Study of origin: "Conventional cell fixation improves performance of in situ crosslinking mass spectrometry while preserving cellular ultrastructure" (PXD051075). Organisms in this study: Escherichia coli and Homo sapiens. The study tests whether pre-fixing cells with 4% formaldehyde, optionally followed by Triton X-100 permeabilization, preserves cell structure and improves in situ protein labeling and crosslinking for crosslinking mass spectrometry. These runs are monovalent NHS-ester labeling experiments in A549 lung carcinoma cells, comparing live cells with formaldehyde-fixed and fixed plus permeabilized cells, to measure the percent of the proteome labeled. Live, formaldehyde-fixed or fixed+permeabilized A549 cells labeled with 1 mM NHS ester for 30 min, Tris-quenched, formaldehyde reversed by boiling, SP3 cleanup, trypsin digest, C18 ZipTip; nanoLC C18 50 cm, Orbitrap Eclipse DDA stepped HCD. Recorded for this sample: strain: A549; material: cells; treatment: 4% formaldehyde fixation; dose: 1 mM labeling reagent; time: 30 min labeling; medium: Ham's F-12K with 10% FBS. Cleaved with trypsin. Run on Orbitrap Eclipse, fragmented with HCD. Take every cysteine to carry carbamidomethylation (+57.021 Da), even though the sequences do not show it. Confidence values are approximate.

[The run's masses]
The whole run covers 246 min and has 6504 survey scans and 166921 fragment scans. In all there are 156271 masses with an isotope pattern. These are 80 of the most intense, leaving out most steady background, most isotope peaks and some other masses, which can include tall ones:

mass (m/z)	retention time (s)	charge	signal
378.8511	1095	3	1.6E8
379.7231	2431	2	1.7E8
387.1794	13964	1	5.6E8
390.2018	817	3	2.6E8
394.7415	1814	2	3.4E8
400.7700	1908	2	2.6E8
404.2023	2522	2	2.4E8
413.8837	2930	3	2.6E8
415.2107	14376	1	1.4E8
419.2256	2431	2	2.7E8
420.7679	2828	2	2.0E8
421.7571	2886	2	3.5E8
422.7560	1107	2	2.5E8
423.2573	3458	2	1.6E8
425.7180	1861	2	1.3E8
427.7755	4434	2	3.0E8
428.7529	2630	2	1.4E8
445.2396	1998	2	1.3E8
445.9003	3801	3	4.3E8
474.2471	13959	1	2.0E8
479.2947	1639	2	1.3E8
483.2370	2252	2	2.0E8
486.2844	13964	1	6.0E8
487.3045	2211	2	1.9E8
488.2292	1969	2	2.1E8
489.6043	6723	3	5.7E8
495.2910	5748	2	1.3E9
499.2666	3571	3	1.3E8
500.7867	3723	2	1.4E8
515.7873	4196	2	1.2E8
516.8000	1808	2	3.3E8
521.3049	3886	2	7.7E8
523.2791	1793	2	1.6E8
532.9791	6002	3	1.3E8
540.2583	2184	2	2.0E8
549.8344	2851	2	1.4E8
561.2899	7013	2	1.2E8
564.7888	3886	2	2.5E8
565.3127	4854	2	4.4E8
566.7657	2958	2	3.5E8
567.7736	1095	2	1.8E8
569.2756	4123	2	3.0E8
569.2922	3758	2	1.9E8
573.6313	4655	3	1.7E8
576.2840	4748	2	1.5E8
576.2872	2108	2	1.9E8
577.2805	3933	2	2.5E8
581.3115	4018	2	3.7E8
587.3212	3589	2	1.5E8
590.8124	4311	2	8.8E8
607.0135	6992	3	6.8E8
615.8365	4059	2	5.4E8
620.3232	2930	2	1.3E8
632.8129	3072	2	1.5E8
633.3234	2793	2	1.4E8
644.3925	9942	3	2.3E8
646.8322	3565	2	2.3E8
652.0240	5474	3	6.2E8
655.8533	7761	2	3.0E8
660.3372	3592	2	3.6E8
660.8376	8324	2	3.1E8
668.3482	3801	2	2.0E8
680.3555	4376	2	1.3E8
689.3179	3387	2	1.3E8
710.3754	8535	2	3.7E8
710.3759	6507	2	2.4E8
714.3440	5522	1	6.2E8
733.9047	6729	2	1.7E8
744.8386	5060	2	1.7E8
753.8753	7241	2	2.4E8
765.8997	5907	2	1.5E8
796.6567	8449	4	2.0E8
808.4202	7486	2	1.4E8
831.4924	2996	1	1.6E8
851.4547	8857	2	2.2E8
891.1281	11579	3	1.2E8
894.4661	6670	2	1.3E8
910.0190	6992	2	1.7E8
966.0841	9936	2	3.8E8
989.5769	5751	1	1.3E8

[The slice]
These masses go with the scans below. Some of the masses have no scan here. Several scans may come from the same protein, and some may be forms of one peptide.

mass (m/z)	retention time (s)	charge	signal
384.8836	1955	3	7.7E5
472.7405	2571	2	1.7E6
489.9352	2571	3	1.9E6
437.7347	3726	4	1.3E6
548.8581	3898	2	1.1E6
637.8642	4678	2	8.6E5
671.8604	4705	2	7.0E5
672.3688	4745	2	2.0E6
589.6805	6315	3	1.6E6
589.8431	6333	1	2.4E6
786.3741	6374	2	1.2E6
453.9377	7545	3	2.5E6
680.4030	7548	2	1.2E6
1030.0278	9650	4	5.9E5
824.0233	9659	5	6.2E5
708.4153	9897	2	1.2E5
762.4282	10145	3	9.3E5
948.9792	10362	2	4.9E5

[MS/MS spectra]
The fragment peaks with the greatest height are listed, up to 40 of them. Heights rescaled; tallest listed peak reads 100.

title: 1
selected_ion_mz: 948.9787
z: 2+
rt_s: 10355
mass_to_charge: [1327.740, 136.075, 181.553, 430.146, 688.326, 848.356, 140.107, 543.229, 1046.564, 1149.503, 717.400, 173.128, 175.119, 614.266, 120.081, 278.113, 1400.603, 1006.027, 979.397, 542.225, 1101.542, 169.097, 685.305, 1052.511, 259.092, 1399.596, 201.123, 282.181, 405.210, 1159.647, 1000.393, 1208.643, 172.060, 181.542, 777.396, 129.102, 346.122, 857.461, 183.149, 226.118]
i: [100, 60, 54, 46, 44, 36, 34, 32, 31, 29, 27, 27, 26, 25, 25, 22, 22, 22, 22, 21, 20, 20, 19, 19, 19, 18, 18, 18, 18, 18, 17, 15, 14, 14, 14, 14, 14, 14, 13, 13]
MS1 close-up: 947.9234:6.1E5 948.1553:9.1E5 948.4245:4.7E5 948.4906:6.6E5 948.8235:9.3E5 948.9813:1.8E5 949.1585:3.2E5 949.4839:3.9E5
Shortlist: {"YEGGYPALTEVMNK[+56.0262]LR": "very low, 35%"}
Marked peaks:
1327.74  y11
136.08  Y immonium
1046.56  y8
717.40  y5
175.12  y1
278.11  int. GGY
282.18  int. PAL
1159.65  y9

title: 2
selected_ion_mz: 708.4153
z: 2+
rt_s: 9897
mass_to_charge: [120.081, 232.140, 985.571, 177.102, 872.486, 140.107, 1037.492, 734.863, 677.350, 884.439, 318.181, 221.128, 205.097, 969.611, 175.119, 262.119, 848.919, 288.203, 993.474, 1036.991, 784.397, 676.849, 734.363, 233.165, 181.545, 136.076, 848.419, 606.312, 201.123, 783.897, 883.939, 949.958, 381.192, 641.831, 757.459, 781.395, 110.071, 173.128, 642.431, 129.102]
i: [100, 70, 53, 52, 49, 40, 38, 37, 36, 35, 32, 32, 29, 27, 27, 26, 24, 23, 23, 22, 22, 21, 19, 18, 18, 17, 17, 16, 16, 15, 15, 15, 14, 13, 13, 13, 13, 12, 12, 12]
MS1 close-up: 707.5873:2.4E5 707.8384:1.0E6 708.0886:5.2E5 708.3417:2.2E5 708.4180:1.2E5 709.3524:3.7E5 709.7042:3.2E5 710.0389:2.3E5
Shortlist: {"GLFIIDDK[+56.0262]GILR": "high, 90%"}
Marked peaks:
120.08  F immonium
985.57  y8
872.49  y7
318.18  b3
175.12  y1
288.20  y2
757.46  y6
642.43  y5

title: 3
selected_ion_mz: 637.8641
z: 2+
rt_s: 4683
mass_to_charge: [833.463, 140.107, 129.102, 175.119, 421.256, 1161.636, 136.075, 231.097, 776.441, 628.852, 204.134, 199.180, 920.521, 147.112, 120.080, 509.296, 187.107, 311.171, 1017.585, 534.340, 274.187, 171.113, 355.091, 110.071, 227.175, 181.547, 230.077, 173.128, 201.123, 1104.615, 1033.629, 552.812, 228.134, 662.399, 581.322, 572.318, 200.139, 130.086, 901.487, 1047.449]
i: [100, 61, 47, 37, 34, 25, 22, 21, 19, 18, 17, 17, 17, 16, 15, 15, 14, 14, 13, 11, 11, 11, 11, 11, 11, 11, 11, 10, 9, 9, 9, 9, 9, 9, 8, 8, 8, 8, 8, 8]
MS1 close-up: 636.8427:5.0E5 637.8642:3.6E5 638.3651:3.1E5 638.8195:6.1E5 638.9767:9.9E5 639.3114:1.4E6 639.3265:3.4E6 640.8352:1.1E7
Shortlist: {"IGSK[+56.0262]GNQIFVR": "high, 90%"}
Marked peaks:
833.46  y7
175.12  y1
421.26  y3
1161.64  y10
776.44  y6
120.08  F immonium
509.30  y8 2+
1017.59  y8
534.34  y4
274.19  y2
171.11  b2
1104.62  y9
552.81  y9 2+
662.40  y5
581.32  y10 2+
572.32  y10-H2O 2+

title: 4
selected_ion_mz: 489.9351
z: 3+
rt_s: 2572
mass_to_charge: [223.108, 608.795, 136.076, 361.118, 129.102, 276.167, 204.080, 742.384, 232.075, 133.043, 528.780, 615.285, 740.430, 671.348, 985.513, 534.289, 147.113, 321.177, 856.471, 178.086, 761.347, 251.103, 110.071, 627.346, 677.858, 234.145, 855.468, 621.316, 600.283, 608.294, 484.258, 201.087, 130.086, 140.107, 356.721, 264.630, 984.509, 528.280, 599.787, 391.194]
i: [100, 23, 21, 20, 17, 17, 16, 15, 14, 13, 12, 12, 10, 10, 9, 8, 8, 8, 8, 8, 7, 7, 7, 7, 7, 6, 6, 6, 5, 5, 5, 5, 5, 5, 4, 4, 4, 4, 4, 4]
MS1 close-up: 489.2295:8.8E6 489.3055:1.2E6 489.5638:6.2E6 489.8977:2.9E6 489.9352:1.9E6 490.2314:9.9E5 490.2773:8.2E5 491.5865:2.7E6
Shortlist: {"LIDREIISHDTR": "very high, 99%"}
Marked peaks:
276.17  y2
615.29  y5
740.43  b6
110.07  H immonium
627.35  b5
677.86  y11 2+
621.32  y10 2+
484.26  parent-NH3 3+
264.63  y4 2+
391.19  y3
Apparently also in the isolation window: SYCAEIAHNVSSK, 3+, precursor 489.23. Ions: y1 147.11, y2 234.15, b2 251.10, y3 321.18, y5 534.29, y6 671.35, y7 742.38, y8 855.47, y9 984.51

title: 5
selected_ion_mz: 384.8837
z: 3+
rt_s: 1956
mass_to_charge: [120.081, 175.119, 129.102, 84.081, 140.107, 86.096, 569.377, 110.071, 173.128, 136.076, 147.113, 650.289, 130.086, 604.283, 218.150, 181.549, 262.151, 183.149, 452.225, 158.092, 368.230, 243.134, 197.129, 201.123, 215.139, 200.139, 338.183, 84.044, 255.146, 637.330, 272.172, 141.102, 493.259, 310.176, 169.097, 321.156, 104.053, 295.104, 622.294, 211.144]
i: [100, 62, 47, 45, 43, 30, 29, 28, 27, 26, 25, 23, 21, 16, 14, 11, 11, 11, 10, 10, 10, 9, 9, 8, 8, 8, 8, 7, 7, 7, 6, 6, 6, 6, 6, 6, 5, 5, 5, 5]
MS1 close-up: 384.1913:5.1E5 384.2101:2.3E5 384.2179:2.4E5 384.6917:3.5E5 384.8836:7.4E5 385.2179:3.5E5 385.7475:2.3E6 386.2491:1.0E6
Shortlist: {"K[+56.0262]DAHSNLLAK": "very low, 30%"}
Marked peaks:
129.10  y1-H2O
84.08  K-NH3 immonium
86.10  L/I immonium
110.07  H immonium
147.11  y1
130.09  y1-NH3
218.15  y2
201.12  y2-NH3
200.14  y2-H2O

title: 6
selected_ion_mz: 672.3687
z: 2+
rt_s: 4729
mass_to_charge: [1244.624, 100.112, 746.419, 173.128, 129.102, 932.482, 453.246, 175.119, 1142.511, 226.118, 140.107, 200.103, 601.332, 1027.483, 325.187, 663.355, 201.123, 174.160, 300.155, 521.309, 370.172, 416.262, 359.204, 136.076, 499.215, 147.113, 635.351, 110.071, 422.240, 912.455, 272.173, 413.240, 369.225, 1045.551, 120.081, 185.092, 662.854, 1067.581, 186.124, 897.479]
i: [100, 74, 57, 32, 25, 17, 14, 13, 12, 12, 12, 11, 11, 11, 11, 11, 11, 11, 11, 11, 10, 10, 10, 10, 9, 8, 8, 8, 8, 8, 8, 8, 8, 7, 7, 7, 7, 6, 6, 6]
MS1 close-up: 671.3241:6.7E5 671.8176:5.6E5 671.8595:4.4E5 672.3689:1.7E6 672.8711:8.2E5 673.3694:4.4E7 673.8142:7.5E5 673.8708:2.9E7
Shortlist: {"QFGLQEK[+56.0262]SPPR at M+1": "low, 40%", "SLQRQRGASPSR at M+1": "very low, 15%"}
The fragments do not clearly separate these candidates.
Marked peaks, taking the likeliest candidate:
175.12  y1
663.36  parent-H2O 2+ iso1
272.17  y2
369.23  y3
120.08  F immonium
662.85  parent-H2O 2+
1067.58  y9
897.48  y7

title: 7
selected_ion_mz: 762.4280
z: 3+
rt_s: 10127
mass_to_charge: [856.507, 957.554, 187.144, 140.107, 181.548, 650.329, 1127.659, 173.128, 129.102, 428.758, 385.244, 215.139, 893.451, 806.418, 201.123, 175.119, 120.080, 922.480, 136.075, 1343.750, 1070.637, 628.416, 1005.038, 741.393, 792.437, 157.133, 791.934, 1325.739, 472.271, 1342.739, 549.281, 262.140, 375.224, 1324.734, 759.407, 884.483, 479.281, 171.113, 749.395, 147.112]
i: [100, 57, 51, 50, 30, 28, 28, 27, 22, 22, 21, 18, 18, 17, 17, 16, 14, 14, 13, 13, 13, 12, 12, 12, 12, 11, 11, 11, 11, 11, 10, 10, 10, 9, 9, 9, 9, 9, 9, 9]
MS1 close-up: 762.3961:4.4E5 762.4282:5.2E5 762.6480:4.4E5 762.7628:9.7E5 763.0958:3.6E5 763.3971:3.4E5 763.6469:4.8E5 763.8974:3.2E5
Shortlist: {"TVK[+56.0262]SVGMIAGGTGITPMLQVIR": "high, 90%"}
Marked peaks:
856.51  y7
957.55  y8
187.14  int. IT-CO
1127.66  y10
173.13  a2
428.76  y7 2+
385.24  b3
215.14  int. IT
201.12  b2
175.12  y1
1343.75  y13 iso1
1070.64  y9
628.42  y5
741.39  b7-H2O
1325.74  y13-H2O iso1
472.27  b4
1342.74  y13
1324.73  y13-H2O
759.41  b7
479.28  y8 2+
171.11  int. GI

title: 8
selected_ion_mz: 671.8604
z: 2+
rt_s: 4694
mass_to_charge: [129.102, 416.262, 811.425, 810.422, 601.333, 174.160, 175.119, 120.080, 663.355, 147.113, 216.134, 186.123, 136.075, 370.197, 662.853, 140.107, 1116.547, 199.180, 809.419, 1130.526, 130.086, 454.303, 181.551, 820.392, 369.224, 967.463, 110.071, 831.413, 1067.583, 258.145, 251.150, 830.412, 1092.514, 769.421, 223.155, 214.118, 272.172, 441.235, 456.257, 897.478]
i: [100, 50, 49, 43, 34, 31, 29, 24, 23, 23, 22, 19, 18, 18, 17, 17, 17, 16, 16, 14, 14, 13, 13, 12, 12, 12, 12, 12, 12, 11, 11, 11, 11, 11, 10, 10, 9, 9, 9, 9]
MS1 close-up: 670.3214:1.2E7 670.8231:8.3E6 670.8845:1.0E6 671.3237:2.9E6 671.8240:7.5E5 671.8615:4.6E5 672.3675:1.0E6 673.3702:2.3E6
Shortlist: {"QFGLQEK[+56.0262]SPPR": "moderate, 70%"}
Marked peaks:
175.12  y1
120.08  F immonium
663.36  parent-H2O 2+ iso1
662.85  parent-H2O 2+
369.22  y3
1067.58  y9
769.42  y6
272.17  y2
456.26  y4
897.48  y7

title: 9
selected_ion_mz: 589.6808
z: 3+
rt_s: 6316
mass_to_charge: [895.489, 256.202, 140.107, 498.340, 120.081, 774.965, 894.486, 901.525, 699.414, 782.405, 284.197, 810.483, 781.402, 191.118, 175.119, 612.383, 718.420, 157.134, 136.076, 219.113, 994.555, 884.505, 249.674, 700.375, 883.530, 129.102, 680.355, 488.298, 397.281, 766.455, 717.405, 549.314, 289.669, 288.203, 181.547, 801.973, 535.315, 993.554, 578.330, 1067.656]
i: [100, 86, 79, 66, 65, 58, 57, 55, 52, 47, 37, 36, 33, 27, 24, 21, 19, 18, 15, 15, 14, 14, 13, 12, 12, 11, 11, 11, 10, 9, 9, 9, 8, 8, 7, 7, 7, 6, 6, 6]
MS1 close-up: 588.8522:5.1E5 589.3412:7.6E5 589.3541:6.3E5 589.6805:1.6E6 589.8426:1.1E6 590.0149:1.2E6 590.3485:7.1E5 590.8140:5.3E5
Shortlist: {"FAIRPDK[+56.0262]K[+56.0262]SNPIIR": "high, 90%"}
Marked peaks:
498.34  y4
120.08  F immonium
774.97  y12 2+
699.41  y6
782.41  int. PDK[+56.0262]K[+56.0262]SN
810.48  y13 2+
191.12  a2
175.12  y1
612.38  y5
718.42  y11 2+
219.11  b2
884.51  b7
249.67  y4 2+
700.38  b6
883.53  y7
488.30  b4
766.46  y12-NH3 2+
288.20  y2
801.97  y13-NH3 2+
578.33  b9 2+
1067.66  y8

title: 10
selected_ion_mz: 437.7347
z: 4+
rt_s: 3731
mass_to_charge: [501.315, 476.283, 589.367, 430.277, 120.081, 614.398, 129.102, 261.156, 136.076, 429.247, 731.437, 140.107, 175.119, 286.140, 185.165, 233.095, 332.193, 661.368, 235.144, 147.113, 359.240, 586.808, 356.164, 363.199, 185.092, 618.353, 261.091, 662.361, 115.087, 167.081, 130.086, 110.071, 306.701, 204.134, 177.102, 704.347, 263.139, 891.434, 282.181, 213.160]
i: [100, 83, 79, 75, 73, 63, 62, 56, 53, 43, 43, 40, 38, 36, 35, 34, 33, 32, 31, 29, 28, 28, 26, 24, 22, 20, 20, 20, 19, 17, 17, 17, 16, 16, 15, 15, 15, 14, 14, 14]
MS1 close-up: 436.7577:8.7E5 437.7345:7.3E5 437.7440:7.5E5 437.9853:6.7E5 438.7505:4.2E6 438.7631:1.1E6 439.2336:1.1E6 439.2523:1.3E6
Shortlist: {"VYFKDTHPK[+56.0262]FPAGGK": "moderate, 80%", "VYFK[+56.0262]DTHPKFPAGGK": "very low, 10%"}
These differ only in where the modification sits.
Marked peaks, taking the likeliest candidate:
120.08  F immonium
129.10  y1-H2O
261.16  y3
136.08  Y immonium
429.25  y5
332.19  y4
235.14  a2
147.11  y1
586.81  b9 2+
130.09  y1-NH3
110.07  H immonium
204.13  y2
263.14  b2
891.43  b7

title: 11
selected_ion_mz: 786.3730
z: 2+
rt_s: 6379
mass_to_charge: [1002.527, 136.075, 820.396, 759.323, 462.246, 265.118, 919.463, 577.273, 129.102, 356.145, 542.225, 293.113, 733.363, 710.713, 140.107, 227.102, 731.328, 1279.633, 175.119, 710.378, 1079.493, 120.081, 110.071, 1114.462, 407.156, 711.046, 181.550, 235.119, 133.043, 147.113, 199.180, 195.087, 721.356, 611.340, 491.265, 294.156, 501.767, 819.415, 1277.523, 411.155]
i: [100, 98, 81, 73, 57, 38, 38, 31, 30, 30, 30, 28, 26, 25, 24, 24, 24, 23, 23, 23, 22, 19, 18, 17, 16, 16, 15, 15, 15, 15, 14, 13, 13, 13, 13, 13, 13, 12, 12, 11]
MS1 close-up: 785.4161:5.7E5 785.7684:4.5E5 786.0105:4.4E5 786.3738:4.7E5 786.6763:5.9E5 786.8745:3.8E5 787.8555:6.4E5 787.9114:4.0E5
Shortlist: {"YEGGYPALTEVMNK": "high, 90%"}
Marked peaks:
1002.53  y9
136.08  Y immonium
265.12  a2
129.10  y1-H2O
293.11  b2
1279.63  y12
407.16  b4
147.11  y1
721.36  y6
611.34  int. PALTEV
491.27  y4
501.77  y9 2+

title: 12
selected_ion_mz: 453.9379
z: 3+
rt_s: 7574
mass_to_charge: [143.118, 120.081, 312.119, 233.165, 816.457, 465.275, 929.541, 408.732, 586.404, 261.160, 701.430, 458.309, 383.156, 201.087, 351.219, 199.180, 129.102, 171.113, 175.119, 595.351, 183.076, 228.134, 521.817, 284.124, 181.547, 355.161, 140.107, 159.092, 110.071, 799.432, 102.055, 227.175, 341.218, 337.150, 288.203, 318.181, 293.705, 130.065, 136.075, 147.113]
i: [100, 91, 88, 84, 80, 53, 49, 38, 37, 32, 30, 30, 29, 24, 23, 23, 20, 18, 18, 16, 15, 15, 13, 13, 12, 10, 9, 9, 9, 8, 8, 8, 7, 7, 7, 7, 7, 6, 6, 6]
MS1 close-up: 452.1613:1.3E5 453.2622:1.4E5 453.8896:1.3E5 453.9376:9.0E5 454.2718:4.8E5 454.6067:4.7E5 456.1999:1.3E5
Relative to scan 2, this peptide measures about 56.02 Da lighter. Shared peaks include that scan's b3, y1 and y2. Moved by the same mass: scan 2's y5 to 586.40, y6 to 701.43, y7 to 816.46, y8 to 929.54.
Shortlist: {"GLFIIDDKGILR": "very high, 99%"}
Marked peaks:
143.12  a2
120.08  F immonium
233.17  int. LF-CO
816.46  y7
465.28  y8 2+
929.54  y8
408.73  y7 2+
586.40  y5
261.16  int. LF
701.43  y6
458.31  y4
351.22  y6 2+
199.18  int. II-CO
171.11  b2
175.12  y1
595.35  y10 2+
521.82  y9 2+
799.43  y7-NH3
227.18  int. II
288.20  y2
318.18  b3
293.71  y5 2+

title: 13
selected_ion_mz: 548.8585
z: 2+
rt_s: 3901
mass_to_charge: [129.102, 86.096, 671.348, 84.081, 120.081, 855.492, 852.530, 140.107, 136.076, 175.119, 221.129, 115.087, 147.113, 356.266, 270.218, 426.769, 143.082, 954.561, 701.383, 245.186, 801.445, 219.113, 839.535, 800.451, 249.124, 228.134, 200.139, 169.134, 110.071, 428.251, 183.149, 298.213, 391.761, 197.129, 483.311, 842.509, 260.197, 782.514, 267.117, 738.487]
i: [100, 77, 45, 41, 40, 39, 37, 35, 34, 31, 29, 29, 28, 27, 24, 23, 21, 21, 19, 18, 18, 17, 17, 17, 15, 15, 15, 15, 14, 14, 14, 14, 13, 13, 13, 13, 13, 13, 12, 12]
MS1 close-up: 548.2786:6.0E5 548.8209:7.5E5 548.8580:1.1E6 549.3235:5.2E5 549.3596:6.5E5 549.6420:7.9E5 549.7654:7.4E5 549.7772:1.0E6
Shortlist: {"KKPTAIVNII": "high, 90%"}
Marked peaks:
86.10  L/I immonium
84.08  K-NH3 immonium
852.53  b8
426.77  b8 2+
245.19  y2
483.31  b9 2+
738.49  b7

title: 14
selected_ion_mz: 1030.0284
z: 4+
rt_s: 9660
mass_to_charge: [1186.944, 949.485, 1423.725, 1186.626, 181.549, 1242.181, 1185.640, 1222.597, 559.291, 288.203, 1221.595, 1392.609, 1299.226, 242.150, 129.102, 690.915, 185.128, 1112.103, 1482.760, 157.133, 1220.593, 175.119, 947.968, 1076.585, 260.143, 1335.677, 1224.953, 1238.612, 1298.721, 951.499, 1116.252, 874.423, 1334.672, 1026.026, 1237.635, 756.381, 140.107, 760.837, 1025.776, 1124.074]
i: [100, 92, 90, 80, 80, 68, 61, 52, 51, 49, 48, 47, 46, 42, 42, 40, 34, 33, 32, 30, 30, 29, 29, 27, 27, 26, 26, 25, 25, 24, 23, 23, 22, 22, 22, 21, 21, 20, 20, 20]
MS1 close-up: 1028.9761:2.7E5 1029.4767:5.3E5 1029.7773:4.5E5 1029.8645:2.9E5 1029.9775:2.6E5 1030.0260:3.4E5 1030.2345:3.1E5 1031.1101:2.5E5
Shortlist: {"AIMKDPDDHTVCHLLFANQTEK[+56.0262]DILLRPELEELR at M+1": "low, 40%"}
Marked peaks:
1242.18  y20 2+
1185.64  y19 2+
559.29  b5
288.20  y2
1299.23  y21 2+ iso1
690.92  y11 2+
185.13  b2
1112.10  y18 2+
157.13  a2
175.12  y1
1076.59  y17 2+
1224.95  y30 3+
1298.72  y21 2+
874.42  b22 3+
760.84  b13 2+

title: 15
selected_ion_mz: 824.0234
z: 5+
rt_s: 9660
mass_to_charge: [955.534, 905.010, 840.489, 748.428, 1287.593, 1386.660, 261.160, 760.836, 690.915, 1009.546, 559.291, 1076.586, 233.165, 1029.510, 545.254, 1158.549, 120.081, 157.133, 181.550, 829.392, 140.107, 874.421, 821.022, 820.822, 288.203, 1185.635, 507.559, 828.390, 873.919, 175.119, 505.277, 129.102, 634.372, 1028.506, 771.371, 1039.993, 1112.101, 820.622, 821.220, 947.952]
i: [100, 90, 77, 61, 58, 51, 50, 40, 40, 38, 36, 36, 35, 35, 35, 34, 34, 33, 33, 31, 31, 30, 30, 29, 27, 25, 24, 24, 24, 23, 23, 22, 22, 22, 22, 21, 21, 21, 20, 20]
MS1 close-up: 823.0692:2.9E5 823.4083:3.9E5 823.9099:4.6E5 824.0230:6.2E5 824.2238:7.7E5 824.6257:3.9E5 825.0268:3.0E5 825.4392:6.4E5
Shortlist: {"AIMKDPDDHTVCHLLFANQTEK[+56.0262]DILLRPELEELR": "low, 40%"}
Marked peaks:
955.53  y15 2+
905.01  y14 2+
840.49  y13 2+
748.43  y12 2+
261.16  int. LF
760.84  b13 2+
690.92  y11 2+
559.29  b5
1076.59  y17 2+
233.17  int. LF-CO
545.25  b14 3+
120.08  F immonium
157.13  a2
874.42  b22 3+
821.02  parent-NH3 5+ iso2
820.82  parent-NH3 5+ iso1
288.20  y2
1185.64  y19 2+
507.56  b13 3+
873.92  b15 2+
175.12  y1
634.37  y10 2+
771.37  b7
1039.99  b18 2+
1112.10  y18 2+
820.62  parent-NH3 5+
821.22  parent-NH3 5+ iso3

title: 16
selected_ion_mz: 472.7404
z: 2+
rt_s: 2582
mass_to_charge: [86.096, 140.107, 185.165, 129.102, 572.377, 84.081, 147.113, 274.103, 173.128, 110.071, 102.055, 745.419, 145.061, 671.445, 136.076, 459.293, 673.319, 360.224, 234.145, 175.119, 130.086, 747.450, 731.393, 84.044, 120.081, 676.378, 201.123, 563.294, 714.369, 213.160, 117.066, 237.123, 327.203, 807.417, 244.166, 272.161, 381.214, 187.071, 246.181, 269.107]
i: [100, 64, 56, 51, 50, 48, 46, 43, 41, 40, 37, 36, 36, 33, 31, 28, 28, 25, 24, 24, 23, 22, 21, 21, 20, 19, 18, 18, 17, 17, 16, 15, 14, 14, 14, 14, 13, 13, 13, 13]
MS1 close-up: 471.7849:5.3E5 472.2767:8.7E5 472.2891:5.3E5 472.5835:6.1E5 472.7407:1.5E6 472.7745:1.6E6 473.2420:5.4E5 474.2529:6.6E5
Shortlist: {"SK[+56.0262]EYFSK": "high, 85%"}
Marked peaks:
129.10  y1-H2O
84.08  K-NH3 immonium
147.11  y1
102.06  E immonium
136.08  Y immonium
673.32  y5
234.15  y2
130.09  y1-NH3
84.04  E-H2O immonium
120.08  F immonium
244.17  a2
272.16  b2
381.21  y3

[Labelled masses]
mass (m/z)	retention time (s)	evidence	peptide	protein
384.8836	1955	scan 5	K[+56.0262]DAHSNLLAK (only a guess)	NIPSNAP2, if the peptide is right
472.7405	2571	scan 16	SK[+56.0262]EYFSK	PRDX1 (or a close relative)
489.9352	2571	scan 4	LIDREIISHDTR	CYB5R3
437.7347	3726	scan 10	VYFKDTHPK[+56.0262]FPAGGK (site uncertain)	CYB5R3
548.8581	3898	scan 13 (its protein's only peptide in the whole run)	KKPTAIVNII	ZNF365 (rests on one peptide)
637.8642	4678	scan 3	IGSK[+56.0262]GNQIFVR	MYEF2
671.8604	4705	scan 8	QFGLQEK[+56.0262]SPPR (uncertain)	LMF2, if the peptide is right
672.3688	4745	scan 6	QFGLQEK[+56.0262]SPPR at M+1 (only a guess)	LMF2, if the peptide is right
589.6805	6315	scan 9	FAIRPDK[+56.0262]K[+56.0262]SNPIIR	CYB5R3
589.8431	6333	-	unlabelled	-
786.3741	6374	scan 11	YEGGYPALTEVMNK	NIPSNAP2
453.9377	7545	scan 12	GLFIIDDKGILR	PRDX1 (or a close relative)
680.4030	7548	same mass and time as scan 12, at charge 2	GLFIIDDKGILR	PRDX1 (or a close relative)
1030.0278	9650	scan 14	AIMKDPDDHTVCHLLFANQTEK[+56.0262]DILLRPELEELR at M+1 (only a guess)	CYB5R3, if the peptide is right
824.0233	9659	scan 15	AIMKDPDDHTVCHLLFANQTEK[+56.0262]DILLRPELEELR (only a guess)	CYB5R3, if the peptide is right
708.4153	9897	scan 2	GLFIIDDK[+56.0262]GILR	PRDX1 (or a close relative)
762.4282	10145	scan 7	TVK[+56.0262]SVGMIAGGTGITPMLQVIR	CYB5R3
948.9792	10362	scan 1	YEGGYPALTEVMNK[+56.0262]LR (only a guess)	NIPSNAP2, if the peptide is right

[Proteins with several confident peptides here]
- Scans 2, 12 and 16: 2 peptides of Peroxiredoxin-1 (PRDX1, Q06830). These scans cover residues 129-140 and 191-197 of its 199 residues. Each could also come from a close relative.
- Scans 4, 7, 9 and 10: 4 peptides of NADH-cytochrome b5 reductase 3 (CYB5R3, P00387). These scans cover residues 47-58, 112-126 and 157-192 of its 301 residues. Scans 14 and 15 may belong here too.